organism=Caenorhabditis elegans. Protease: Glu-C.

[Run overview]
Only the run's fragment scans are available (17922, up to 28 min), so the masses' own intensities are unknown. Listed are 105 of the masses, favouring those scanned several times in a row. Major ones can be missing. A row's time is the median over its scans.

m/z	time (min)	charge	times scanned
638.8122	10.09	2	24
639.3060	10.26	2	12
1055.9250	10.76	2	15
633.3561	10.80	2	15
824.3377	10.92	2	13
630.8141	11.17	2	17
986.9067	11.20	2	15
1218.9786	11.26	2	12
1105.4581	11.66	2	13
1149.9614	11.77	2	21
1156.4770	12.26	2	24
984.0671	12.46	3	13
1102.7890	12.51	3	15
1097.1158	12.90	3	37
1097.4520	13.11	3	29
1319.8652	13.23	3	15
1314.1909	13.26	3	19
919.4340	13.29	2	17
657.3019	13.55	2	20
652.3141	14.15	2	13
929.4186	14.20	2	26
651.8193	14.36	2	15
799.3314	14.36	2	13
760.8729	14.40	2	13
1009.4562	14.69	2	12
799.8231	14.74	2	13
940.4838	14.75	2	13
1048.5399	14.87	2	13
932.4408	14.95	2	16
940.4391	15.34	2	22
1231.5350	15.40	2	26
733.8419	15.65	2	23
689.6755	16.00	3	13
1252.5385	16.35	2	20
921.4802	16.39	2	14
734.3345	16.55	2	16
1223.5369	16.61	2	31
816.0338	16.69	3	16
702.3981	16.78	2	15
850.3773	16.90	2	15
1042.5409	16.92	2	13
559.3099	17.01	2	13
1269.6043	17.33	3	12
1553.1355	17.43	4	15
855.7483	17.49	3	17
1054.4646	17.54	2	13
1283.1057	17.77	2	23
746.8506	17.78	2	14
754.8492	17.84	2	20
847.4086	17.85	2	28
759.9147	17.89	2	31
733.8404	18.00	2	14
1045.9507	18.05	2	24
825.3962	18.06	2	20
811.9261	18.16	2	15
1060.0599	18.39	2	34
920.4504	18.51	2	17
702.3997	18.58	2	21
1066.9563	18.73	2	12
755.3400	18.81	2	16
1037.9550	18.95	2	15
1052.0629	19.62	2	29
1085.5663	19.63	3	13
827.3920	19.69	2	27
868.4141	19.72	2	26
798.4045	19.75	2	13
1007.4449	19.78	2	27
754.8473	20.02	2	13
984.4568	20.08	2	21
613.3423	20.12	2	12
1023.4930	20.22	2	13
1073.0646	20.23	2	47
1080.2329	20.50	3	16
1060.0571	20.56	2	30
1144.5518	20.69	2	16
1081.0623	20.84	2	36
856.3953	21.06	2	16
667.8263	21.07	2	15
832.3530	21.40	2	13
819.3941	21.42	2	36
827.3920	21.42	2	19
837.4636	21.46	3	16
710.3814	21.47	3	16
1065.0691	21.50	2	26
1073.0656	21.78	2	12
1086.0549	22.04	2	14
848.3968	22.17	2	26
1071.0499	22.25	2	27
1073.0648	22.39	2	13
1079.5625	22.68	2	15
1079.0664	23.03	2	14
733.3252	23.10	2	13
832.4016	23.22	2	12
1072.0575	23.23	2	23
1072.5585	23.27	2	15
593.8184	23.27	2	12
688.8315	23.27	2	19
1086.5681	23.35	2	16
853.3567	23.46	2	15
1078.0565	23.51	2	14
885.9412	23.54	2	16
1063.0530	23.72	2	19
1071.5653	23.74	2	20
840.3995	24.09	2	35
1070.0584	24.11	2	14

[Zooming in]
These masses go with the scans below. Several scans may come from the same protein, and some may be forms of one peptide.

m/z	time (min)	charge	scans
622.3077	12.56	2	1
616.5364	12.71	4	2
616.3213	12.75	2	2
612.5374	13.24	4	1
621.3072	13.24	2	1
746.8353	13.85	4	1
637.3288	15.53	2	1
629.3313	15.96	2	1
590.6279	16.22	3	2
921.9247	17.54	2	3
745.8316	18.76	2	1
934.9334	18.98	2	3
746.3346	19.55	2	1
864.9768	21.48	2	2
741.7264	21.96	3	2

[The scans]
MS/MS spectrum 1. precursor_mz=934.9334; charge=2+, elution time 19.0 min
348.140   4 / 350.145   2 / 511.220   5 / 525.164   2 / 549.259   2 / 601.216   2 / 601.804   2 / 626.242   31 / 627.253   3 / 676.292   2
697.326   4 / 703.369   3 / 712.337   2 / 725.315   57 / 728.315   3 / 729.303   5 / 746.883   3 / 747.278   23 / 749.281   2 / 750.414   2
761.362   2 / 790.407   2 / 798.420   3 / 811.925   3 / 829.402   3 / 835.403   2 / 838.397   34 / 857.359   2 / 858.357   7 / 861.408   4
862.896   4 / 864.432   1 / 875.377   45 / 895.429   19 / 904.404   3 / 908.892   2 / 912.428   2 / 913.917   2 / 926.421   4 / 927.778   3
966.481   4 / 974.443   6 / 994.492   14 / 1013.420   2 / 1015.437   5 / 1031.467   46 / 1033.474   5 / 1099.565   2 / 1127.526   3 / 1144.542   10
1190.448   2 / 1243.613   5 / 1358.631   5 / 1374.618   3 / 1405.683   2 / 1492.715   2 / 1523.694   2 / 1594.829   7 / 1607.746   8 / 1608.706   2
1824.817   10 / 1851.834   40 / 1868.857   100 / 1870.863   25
Plausible peptides:
* (+26)-TGYYDVLGVKPDASDNE [strong]
Fragment matches: [(511.220, "b4"), (601.804, "b11-NH3++"), (626.242, "b5"), (725.315, "b6"), (746.883, "b14++"), (747.278, "y7"), (761.362, "y14++"), (838.397, "b7"), (857.359, "y8-H2O"), (858.357, "y8-NH3"), (861.408, "b16++"), (862.896, "y16-NH3++"), (875.377, "y8"), (895.429, "b8"), (926.421, "precursor-NH3++"), (974.443, "y9"), (994.492, "b9"), (1031.467, "y10"), (1127.526, "y11-NH3"), (1144.542, "y11"), (1243.613, "y12"), (1358.631, "y13"), (1405.683, "b13"), (1492.715, "b14"), (1607.746, "b15"), (1868.857, "precursor")]

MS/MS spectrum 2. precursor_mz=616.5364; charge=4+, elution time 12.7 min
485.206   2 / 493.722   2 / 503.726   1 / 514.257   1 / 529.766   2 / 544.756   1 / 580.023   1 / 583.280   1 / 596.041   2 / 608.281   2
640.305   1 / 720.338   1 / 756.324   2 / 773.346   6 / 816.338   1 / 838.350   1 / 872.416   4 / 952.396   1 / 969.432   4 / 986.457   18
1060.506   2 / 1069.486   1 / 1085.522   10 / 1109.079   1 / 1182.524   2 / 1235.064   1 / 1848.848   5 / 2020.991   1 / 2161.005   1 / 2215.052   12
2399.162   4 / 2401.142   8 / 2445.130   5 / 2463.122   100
Plausible peptides:
* TM(ox)GHSGDRLAAAFNVSRREQDE [weak]
Fragment matches: [(640.305, "y10++"), (2020.991, "y18"), (2215.052, "y20")]

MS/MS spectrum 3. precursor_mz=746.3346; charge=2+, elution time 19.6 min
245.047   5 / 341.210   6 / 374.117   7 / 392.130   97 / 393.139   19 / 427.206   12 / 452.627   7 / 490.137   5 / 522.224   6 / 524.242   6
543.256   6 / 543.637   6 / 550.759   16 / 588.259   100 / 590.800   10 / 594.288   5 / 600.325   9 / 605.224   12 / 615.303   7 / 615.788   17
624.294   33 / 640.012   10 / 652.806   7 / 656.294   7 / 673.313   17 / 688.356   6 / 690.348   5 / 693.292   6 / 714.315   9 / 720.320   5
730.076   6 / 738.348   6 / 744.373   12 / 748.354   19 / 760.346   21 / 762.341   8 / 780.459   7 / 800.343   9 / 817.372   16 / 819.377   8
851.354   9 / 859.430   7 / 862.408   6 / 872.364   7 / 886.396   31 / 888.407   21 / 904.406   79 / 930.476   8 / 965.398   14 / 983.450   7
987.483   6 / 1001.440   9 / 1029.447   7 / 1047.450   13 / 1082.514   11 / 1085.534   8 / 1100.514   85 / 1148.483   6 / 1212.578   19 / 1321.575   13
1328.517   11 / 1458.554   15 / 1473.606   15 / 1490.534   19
Plausible peptides:
* TQLSPFDDPVNEE at M+1 [weak]
* TQLSPFDDPVN(deam)EE [very weak]
Fragment matches for the leading candidate: [(374.117, "y3-NH3"), (886.396, "b8-H2O"), (904.406, "b8"), (983.450, "b9-H2O"), (1001.440, "b9"), (1082.514, "b10-H2O"), (1100.514, "b10"), (1148.483, "y10")]

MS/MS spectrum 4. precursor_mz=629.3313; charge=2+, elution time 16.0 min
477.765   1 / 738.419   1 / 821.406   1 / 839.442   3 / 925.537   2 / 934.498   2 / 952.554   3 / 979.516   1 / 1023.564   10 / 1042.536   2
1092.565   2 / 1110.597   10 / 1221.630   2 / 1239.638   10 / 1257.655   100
Plausible peptides:
* (+26)-FAIRSHTLASE [moderate]
Fragment matches: [(738.419, "b6"), (839.442, "b7"), (952.554, "b8"), (1023.564, "b9"), (1092.565, "b10-H2O"), (1110.597, "b10"), (1257.655, "precursor")]

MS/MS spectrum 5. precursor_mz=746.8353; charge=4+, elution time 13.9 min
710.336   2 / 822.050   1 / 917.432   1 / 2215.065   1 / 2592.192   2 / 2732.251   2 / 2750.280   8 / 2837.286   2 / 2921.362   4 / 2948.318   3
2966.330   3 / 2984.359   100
Plausible peptides:
* FSTGETM(ox)GHSGDRLAAAFNVSRREQDE [weak]
Fragment matches: [(917.432, "y25+++"), (2215.065, "y20"), (2592.192, "y23"), (2732.251, "y25-H2O"), (2750.280, "y25"), (2837.286, "b26"), (2984.359, "precursor")]

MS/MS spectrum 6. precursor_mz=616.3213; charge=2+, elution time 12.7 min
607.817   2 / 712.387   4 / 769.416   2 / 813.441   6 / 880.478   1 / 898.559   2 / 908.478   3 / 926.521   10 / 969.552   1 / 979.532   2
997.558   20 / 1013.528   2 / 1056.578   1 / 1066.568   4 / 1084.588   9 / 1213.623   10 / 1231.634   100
Plausible peptides:
* FAIRSHTLASE [very strong]
Fragment matches: [(607.817, "precursor-NH3++"), (712.387, "b6"), (813.441, "b7"), (926.521, "b8"), (997.558, "b9"), (1013.528, "y9"), (1066.568, "b10-H2O"), (1084.588, "b10"), (1231.634, "precursor")]

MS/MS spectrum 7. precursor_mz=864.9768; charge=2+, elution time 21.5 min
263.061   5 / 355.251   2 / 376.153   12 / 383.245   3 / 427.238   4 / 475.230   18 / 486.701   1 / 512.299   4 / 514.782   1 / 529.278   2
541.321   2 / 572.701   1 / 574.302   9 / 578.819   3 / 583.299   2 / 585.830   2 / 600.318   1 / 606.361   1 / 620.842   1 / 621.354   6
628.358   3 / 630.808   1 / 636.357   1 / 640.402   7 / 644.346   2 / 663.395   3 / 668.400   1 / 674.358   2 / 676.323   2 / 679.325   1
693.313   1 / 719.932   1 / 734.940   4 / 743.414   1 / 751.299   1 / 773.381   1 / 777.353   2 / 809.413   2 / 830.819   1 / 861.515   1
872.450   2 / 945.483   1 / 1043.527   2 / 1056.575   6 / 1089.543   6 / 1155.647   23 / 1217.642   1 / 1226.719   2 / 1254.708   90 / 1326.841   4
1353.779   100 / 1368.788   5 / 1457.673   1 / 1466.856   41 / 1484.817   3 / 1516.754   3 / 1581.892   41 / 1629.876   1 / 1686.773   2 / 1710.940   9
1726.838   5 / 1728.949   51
Plausible peptides:
* VIGIEKPGDFVVVLDE [very strong]
Fragment matches: [(512.299, "b5"), (574.302, "y5"), (600.318, "y11-H2O++"), (640.402, "b6"), (1056.575, "b10"), (1089.543, "y10"), (1155.647, "b11"), (1217.642, "y11"), (1226.719, "a12"), (1254.708, "b12"), (1353.779, "b13"), (1466.856, "b14"), (1581.892, "b15"), (1629.876, "y15"), (1728.949, "precursor")]

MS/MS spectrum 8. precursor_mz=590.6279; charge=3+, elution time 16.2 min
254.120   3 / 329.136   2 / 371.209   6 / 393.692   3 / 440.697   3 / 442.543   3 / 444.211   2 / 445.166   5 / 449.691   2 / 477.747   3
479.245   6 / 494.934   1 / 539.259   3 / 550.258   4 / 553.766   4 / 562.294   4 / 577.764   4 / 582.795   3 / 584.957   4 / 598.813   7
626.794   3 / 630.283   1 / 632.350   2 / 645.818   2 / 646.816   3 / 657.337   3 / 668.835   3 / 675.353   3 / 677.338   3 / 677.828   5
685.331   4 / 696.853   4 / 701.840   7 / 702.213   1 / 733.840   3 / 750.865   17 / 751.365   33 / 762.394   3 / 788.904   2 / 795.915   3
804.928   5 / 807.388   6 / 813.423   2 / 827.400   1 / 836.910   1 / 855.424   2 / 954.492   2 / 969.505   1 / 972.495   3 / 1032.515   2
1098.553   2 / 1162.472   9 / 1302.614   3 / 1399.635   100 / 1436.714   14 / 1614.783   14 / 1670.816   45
Plausible peptides:
* VGITPGM(ox)KDGEKFVFE [very strong]
Fragment matches: [(477.747, "b10-H2O++"), (584.957, "precursor-NH3+++"), (750.865, "y13++"), (807.388, "y14++"), (827.400, "y15-NH3++"), (855.424, "y7"), (972.495, "b10"), (1098.553, "y9"), (1302.614, "y11"), (1399.635, "y12"), (1436.714, "y13-CH4SO"), (1670.816, "y15")]

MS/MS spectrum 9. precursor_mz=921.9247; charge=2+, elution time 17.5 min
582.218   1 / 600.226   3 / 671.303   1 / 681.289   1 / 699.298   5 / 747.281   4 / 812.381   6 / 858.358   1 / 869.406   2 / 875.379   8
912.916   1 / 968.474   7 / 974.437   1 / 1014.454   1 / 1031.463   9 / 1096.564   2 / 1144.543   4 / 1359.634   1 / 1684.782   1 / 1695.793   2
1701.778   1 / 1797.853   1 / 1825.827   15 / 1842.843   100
Compared with scan 1, this peptide measures about 26.02 Da lighter. The peaks in common include scan 1's y7, y8, y9, y10 and y11. Moved by the same mass: that scan's b5 to 600.226, b6 to 699.298, b7 to 812.381, b8 to 869.406, b9 to 968.474.
Plausible peptides:
* TGYYDVLGVKPDASDNE [very strong]
Fragment matches: [(582.218, "b5-H2O"), (600.226, "b5"), (671.303, "y13-NH3++"), (681.289, "b6-H2O"), (699.298, "b6"), (747.281, "y7"), (812.381, "b7"), (858.358, "y8-NH3"), (869.406, "b8"), (875.379, "y8"), (912.916, "precursor-H2O++"), (968.474, "b9"), (974.437, "y9"), (1014.454, "y10-NH3"), (1031.463, "y10"), (1096.564, "b10"), (1144.543, "y11"), (1684.782, "y15"), (1695.793, "b16"), (1842.843, "precursor")]

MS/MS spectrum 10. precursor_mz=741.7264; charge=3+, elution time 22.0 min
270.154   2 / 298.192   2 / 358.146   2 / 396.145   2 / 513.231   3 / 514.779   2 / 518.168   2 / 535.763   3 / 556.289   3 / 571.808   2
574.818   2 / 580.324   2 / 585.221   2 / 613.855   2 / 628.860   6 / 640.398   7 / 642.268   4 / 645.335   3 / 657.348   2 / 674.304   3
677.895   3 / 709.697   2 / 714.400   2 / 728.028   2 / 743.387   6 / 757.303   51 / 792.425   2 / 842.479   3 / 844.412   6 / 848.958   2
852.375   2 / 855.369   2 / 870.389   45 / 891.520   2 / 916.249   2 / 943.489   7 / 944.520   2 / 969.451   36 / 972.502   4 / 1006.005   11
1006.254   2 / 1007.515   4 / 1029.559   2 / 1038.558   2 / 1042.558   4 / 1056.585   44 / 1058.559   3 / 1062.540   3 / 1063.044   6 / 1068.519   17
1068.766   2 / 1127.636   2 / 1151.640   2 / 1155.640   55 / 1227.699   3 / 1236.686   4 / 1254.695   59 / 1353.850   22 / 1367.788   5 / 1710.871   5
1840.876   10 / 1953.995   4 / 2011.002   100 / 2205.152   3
Against scan 7, the neutral mass is about 494.22 Da heavier. The peaks in common include scan 7's b6, b10, b11 and b12. Shifted by that mass: scan 7's y5 to 1068.519 (y9 here).
Plausible peptides:
* VIGIEKPGDFVVVLDEVEHE [very strong]
Fragment matches: [(396.145, "y3-H2O"), (513.231, "y4"), (640.398, "b6"), (642.268, "y5"), (757.303, "y6"), (852.375, "y7-H2O"), (870.389, "y7"), (969.451, "y8"), (1006.005, "y18++"), (1029.559, "b19-H2O++"), (1038.558, "b19++"), (1056.585, "b10"), (1062.540, "y19++"), (1063.044, "y19++ 13C"), (1068.519, "y9"), (1155.640, "b11"), (1236.686, "b12-H2O"), (1254.695, "b12"), (1840.876, "y16"), (1953.995, "y17"), (2011.002, "y18")]

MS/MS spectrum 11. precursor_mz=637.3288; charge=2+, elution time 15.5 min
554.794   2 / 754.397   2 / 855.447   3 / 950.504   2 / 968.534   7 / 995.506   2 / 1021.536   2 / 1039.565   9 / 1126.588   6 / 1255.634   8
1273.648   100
Relative to scan 6, this peptide measures about 42.02 Da heavier. Shifted by that mass: scan 6's b6 to 754.397, b7 to 855.447, b8 to 968.534, b9 to 1039.565, b10 to 1126.588.
Plausible peptides:
* (ac)-FAIRSHTLASE [moderate]
Fragment matches: [(554.794, "b10-H2O++"), (754.397, "b6"), (855.447, "b7"), (950.504, "b8-H2O"), (968.534, "b8"), (1039.565, "b9"), (1126.588, "b10"), (1273.648, "precursor")]

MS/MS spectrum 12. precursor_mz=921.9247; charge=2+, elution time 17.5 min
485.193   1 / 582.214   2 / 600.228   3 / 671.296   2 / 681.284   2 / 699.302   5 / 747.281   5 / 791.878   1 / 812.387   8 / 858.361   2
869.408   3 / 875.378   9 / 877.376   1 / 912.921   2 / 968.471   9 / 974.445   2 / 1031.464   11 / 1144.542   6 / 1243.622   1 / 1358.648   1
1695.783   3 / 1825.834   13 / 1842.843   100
The same precursor as scan 9 and at about the same time. Recurring here: scan 9's b8, b9, b16, y7, y8, y9, y10 and y11.
Plausible peptides:
* TGYYDVLGVKPDASDNE [very strong]
Fragment matches: [(582.214, "b5-H2O"), (600.228, "b5"), (681.284, "b6-H2O"), (699.302, "b6"), (747.281, "y7"), (812.387, "b7"), (858.361, "y8-NH3"), (869.408, "b8"), (875.378, "y8"), (912.921, "precursor-H2O++"), (968.471, "b9"), (974.445, "y9"), (1031.464, "y10"), (1144.542, "y11"), (1243.622, "y12"), (1358.648, "y13"), (1695.783, "b16"), (1842.843, "precursor")]

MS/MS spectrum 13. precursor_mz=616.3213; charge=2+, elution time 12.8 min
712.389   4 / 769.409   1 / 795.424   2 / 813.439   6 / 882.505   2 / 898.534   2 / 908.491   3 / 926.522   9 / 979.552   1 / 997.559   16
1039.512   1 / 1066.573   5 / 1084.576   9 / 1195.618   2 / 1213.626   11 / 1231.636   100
Same precursor as scan 6 and at about the same time. Shared peaks include that scan's b6, b7, b8 and b9.
Plausible peptides:
* FAIRSHTLASE [very strong]
Fragment matches: [(712.389, "b6"), (795.424, "b7-H2O"), (813.439, "b7"), (926.522, "b8"), (979.552, "b9-H2O"), (997.559, "b9"), (1066.573, "b10-H2O")]

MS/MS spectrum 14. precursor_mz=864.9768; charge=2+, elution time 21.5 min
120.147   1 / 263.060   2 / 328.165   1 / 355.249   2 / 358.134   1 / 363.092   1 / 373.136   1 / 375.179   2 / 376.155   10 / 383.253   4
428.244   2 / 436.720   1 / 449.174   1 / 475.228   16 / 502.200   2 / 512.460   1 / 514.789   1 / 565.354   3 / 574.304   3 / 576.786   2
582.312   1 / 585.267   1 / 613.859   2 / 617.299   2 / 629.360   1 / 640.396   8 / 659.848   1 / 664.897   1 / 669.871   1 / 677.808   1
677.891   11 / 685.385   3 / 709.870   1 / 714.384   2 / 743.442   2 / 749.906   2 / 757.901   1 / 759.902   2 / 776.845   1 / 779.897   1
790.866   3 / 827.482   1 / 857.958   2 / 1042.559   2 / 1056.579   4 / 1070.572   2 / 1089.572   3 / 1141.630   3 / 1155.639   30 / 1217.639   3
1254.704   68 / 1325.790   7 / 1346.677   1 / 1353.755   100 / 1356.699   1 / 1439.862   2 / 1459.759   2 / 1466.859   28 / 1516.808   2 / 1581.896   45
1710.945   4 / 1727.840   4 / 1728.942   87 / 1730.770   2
Same precursor as scan 7 and at about the same time. Recurring here: that scan's b10, b11, b12, b13, b14, b15, y5 and y11.
Plausible peptides:
* VIGIEKPGDFVVVLDE [very strong]
Fragment matches: [(574.304, "y5"), (640.396, "b6"), (749.906, "y14-H2O++"), (1056.579, "b10"), (1155.639, "b11"), (1217.639, "y11"), (1254.704, "b12"), (1346.677, "y12"), (1353.755, "b13"), (1459.759, "y13"), (1466.859, "b14"), (1516.808, "y14"), (1581.896, "b15"), (1728.942, "precursor")]

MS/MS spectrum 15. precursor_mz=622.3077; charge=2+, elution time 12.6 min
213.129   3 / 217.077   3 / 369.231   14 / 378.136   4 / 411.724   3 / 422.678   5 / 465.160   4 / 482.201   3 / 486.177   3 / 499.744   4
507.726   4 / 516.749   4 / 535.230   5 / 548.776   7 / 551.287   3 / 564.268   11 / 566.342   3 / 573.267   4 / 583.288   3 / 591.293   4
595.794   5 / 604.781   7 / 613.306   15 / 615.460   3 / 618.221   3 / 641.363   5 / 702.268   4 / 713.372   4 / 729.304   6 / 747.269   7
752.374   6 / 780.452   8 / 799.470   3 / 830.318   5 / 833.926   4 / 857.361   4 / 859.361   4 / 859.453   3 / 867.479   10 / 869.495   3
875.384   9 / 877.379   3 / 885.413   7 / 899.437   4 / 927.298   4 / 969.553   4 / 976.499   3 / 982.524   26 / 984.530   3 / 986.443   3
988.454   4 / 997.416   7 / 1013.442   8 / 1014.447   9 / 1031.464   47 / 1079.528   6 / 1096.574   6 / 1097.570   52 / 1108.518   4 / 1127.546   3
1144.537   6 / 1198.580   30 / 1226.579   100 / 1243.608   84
Against scan 9, the neutral mass is about 599.23 Da lighter. Recurring here: that scan's y7, y8, y10 and y11. Moved by the same mass: scan 9's b16 to 1096.574 (b11 here).
Plausible peptides:
* VLGVKPDASDNE [very strong]
Fragment matches: [(486.177, "int PDASD"), (507.726, "y10-NH3++"), (548.776, "b11++"), (564.268, "y11-NH3++"), (613.306, "precursor-H2O++"), (747.269, "y7"), (780.452, "b8"), (857.361, "y8-H2O"), (867.479, "b9"), (875.384, "y8"), (982.524, "b10"), (1013.442, "y10-H2O"), (1014.447, "y10-NH3"), (1031.464, "y10"), (1079.528, "b11-NH3"), (1096.574, "b11"), (1144.537, "y11"), (1243.608, "precursor")]

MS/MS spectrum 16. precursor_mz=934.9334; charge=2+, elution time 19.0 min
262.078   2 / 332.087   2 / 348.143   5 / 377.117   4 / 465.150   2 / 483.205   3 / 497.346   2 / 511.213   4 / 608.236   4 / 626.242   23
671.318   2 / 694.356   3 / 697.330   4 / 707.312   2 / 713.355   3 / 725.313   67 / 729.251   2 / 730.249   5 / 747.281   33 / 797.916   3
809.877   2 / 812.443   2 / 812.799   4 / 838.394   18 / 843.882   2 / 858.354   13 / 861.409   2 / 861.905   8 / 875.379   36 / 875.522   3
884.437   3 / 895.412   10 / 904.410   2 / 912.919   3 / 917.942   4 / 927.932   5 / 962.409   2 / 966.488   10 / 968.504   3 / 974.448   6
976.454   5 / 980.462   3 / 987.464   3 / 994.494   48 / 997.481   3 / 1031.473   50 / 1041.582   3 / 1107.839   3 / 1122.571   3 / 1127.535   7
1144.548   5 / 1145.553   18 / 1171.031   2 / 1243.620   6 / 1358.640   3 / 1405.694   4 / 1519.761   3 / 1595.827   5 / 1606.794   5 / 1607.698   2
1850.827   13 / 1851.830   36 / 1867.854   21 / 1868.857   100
Same precursor as scan 1 and at about the same time. Shared peaks include that scan's b16++, y7, y8, y9, y10, y11, y12 and y13.
Plausible peptides:
* (+26)-TGYYDVLGVKPDASDNE [strong]
Fragment matches: [(511.213, "b4"), (608.236, "b5-H2O"), (626.242, "b5"), (671.318, "y13-NH3++"), (694.356, "b13-H2O++"), (707.312, "b6-H2O"), (725.313, "b6"), (730.249, "y7-NH3"), (747.281, "y7"), (838.394, "b7"), (858.354, "y8-NH3"), (861.409, "b16++"), (875.379, "y8"), (895.412, "b8"), (966.488, "a9"), (974.448, "y9"), (994.494, "b9"), (1031.473, "y10"), (1122.571, "b10"), (1127.535, "y11-NH3"), (1144.548, "y11"), (1243.620, "y12"), (1358.640, "y13"), (1405.694, "b13"), (1868.857, "precursor")]

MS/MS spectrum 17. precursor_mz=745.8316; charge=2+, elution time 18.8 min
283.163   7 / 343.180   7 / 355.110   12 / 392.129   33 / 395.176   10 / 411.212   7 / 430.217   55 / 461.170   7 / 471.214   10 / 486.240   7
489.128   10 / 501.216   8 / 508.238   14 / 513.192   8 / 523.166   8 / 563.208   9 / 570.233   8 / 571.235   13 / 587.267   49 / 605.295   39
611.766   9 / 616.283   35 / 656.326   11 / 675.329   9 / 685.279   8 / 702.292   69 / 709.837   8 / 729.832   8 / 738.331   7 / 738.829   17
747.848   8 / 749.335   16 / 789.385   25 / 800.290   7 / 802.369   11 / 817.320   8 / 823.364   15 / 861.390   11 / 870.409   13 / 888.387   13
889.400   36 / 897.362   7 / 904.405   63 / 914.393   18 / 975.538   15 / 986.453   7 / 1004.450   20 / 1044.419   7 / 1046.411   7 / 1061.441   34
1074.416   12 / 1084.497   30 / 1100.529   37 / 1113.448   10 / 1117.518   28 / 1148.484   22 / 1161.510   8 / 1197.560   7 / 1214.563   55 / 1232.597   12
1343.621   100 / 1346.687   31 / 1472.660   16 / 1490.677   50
Plausible peptides:
* TQLSPFDDPVNEE [very strong]
Fragment matches: [(570.233, "y5-NH3"), (587.267, "y5"), (685.279, "y6-NH3"), (702.292, "y6"), (789.385, "b7"), (800.290, "y7-NH3"), (817.320, "y7"), (904.405, "b8"), (1044.419, "y9-NH3"), (1061.441, "y9"), (1100.529, "b10"), (1148.484, "y10"), (1197.560, "b11-NH3"), (1214.563, "b11"), (1343.621, "b12")]

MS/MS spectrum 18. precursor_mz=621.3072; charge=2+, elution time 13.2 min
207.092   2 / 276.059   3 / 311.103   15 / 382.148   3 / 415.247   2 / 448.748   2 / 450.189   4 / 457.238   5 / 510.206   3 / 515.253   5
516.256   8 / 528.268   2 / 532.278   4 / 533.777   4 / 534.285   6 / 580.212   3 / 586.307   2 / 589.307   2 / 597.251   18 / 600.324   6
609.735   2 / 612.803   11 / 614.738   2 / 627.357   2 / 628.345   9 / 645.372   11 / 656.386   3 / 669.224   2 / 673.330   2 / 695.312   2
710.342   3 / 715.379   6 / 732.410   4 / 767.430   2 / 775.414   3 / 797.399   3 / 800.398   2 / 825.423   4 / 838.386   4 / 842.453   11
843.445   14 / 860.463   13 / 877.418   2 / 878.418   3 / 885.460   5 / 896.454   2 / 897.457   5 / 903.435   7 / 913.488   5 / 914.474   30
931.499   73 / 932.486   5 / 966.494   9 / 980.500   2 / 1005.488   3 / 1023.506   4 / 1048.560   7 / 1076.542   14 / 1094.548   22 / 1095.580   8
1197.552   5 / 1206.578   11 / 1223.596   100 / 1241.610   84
Plausible peptides:
* QFKQISQAYE [very strong]
Fragment matches: [(457.238, "int QISQ"), (515.253, "b4-NH3"), (532.278, "b4"), (597.251, "y5"), (612.803, "precursor-NH3++"), (627.357, "b5-H2O"), (628.345, "b5-NH3"), (645.372, "b5"), (710.342, "y6"), (715.379, "b6-NH3"), (732.410, "b6"), (838.386, "y7"), (842.453, "b7-H2O"), (843.445, "b7-NH3"), (860.463, "b7"), (913.488, "b8-H2O"), (914.474, "b8-NH3"), (931.499, "b8"), (966.494, "y8"), (1076.542, "b9-H2O"), (1094.548, "b9"), (1241.610, "precursor")]

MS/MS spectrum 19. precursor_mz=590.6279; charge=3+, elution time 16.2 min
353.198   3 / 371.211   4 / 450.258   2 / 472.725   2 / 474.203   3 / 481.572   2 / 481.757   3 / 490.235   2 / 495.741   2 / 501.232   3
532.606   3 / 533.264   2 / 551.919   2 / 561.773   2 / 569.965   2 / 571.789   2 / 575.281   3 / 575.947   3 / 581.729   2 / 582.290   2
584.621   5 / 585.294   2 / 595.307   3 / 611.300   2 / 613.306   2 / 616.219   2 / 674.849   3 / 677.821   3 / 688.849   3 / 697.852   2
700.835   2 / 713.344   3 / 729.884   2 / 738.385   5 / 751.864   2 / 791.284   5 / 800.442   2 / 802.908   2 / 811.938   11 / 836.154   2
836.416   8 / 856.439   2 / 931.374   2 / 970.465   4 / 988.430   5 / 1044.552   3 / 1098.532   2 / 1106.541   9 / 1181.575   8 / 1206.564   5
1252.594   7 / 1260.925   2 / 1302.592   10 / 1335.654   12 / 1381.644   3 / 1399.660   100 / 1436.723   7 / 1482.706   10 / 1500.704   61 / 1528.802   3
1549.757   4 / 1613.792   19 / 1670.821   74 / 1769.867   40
Same precursor as scan 8 and at about the same time. Shared peaks include scan 8's y9, y11, y12 and y15.
Plausible peptides:
* VGITPGM(ox)KDGEKFVFE [very strong]
Fragment matches: [(584.621, "precursor-H2O+++"), (688.849, "b13++"), (738.385, "b14++"), (800.442, "b8"), (802.908, "b15-H2O++"), (970.465, "y8"), (1098.532, "y9"), (1302.592, "y11"), (1335.654, "y12-CH4SO"), (1381.644, "y12-H2O"), (1399.660, "y12"), (1482.706, "y13-H2O"), (1500.704, "y13"), (1613.792, "y14"), (1670.821, "y15")]

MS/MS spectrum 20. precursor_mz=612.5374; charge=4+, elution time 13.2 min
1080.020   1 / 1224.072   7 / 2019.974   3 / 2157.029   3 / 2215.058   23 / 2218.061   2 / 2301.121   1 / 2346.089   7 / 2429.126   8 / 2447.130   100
Plausible peptides:
* TMGHSGDRLAAAFNVSRREQDE [weak]
Fragment matches: [(1224.072, "precursor++"), (2215.058, "y20"), (2346.089, "y21")]

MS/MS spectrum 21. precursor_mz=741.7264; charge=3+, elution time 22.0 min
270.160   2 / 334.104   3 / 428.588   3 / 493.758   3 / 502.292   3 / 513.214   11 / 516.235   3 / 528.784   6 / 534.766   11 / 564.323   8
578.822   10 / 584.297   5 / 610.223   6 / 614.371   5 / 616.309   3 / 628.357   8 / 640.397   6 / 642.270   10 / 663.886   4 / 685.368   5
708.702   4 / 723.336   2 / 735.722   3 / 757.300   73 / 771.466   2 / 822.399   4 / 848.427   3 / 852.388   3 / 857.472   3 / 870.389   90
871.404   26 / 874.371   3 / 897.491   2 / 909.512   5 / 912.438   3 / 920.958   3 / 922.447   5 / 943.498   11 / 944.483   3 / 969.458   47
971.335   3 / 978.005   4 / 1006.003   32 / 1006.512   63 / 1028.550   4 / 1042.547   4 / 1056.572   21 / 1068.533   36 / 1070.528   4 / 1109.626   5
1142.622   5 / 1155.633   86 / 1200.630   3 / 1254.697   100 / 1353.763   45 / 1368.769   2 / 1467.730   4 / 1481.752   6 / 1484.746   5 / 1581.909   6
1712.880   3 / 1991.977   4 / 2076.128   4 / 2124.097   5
Same precursor as scan 10 and at about the same time. The peaks in common include scan 10's b11, b12, y5, y6, y7, y8, y9 and y18++.
Plausible peptides:
* VIGIEKPGDFVVVLDEVEHE [very strong]
Fragment matches: [(528.784, "b10++"), (534.766, "y9++"), (584.297, "y10++"), (640.397, "b6"), (642.270, "y5"), (708.702, "y19+++"), (735.722, "precursor-H2O+++"), (757.300, "y6"), (852.388, "y7-H2O"), (870.389, "y7"), (909.512, "b9"), (912.438, "y16-NH3++"), (920.958, "y16++"), (969.458, "y8"), (1006.003, "y18++"), (1006.512, "y18++ 13C"), (1056.572, "b10"), (1068.533, "y9"), (1155.633, "b11"), (1254.697, "b12"), (1353.763, "b13"), (1581.909, "b15"), (2076.128, "b19"), (2124.097, "y19")]

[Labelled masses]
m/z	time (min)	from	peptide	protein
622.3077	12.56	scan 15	VLGVKPDASDNE	dnj-12
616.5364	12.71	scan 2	TM(ox)GHSGDRLAAAFNVSRREQDE (uncertain)	hadb-1, if the peptide is right
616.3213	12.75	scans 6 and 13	FAIRSHTLASE	hadb-1
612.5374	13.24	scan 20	TMGHSGDRLAAAFNVSRREQDE (uncertain)	hadb-1, if the peptide is right
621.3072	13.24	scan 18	QFKQISQAYE	dnj-12
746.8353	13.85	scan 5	FSTGETM(ox)GHSGDRLAAAFNVSRREQDE (uncertain)	hadb-1, if the peptide is right
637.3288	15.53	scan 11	(ac)-FAIRSHTLASE (uncertain)	hadb-1, if the peptide is right
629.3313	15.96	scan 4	(+26)-FAIRSHTLASE (uncertain)	hadb-1, if the peptide is right
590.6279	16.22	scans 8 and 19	VGITPGM(ox)KDGEKFVFE	dnj-12
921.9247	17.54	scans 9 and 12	TGYYDVLGVKPDASDNE	dnj-12
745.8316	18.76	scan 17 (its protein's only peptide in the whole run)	TQLSPFDDPVNEE	Uncharacterized protein (Q22822) (rests on one peptide)
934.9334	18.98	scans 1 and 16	(+26)-TGYYDVLGVKPDASDNE	dnj-12
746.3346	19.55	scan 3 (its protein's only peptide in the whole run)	TQLSPFDDPVNEE at M+1 (only a guess)	Uncharacterized protein (Q22822), if the peptide is right (rests on one peptide)
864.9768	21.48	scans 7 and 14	VIGIEKPGDFVVVLDE	dnj-12
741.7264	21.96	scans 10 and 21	VIGIEKPGDFVVVLDEVEHE	dnj-12

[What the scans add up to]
- Scans 1, 7, 8, 9, 10, 12, 14, 15, 16, 18, 19 and 21: 6 peptides of DNaJ domain (Prokaryotic heat shock protein) (dnj-12, O45502). These scans cover residues 5-21, 44-53, 211-226 and 232-251 of its 402 residues.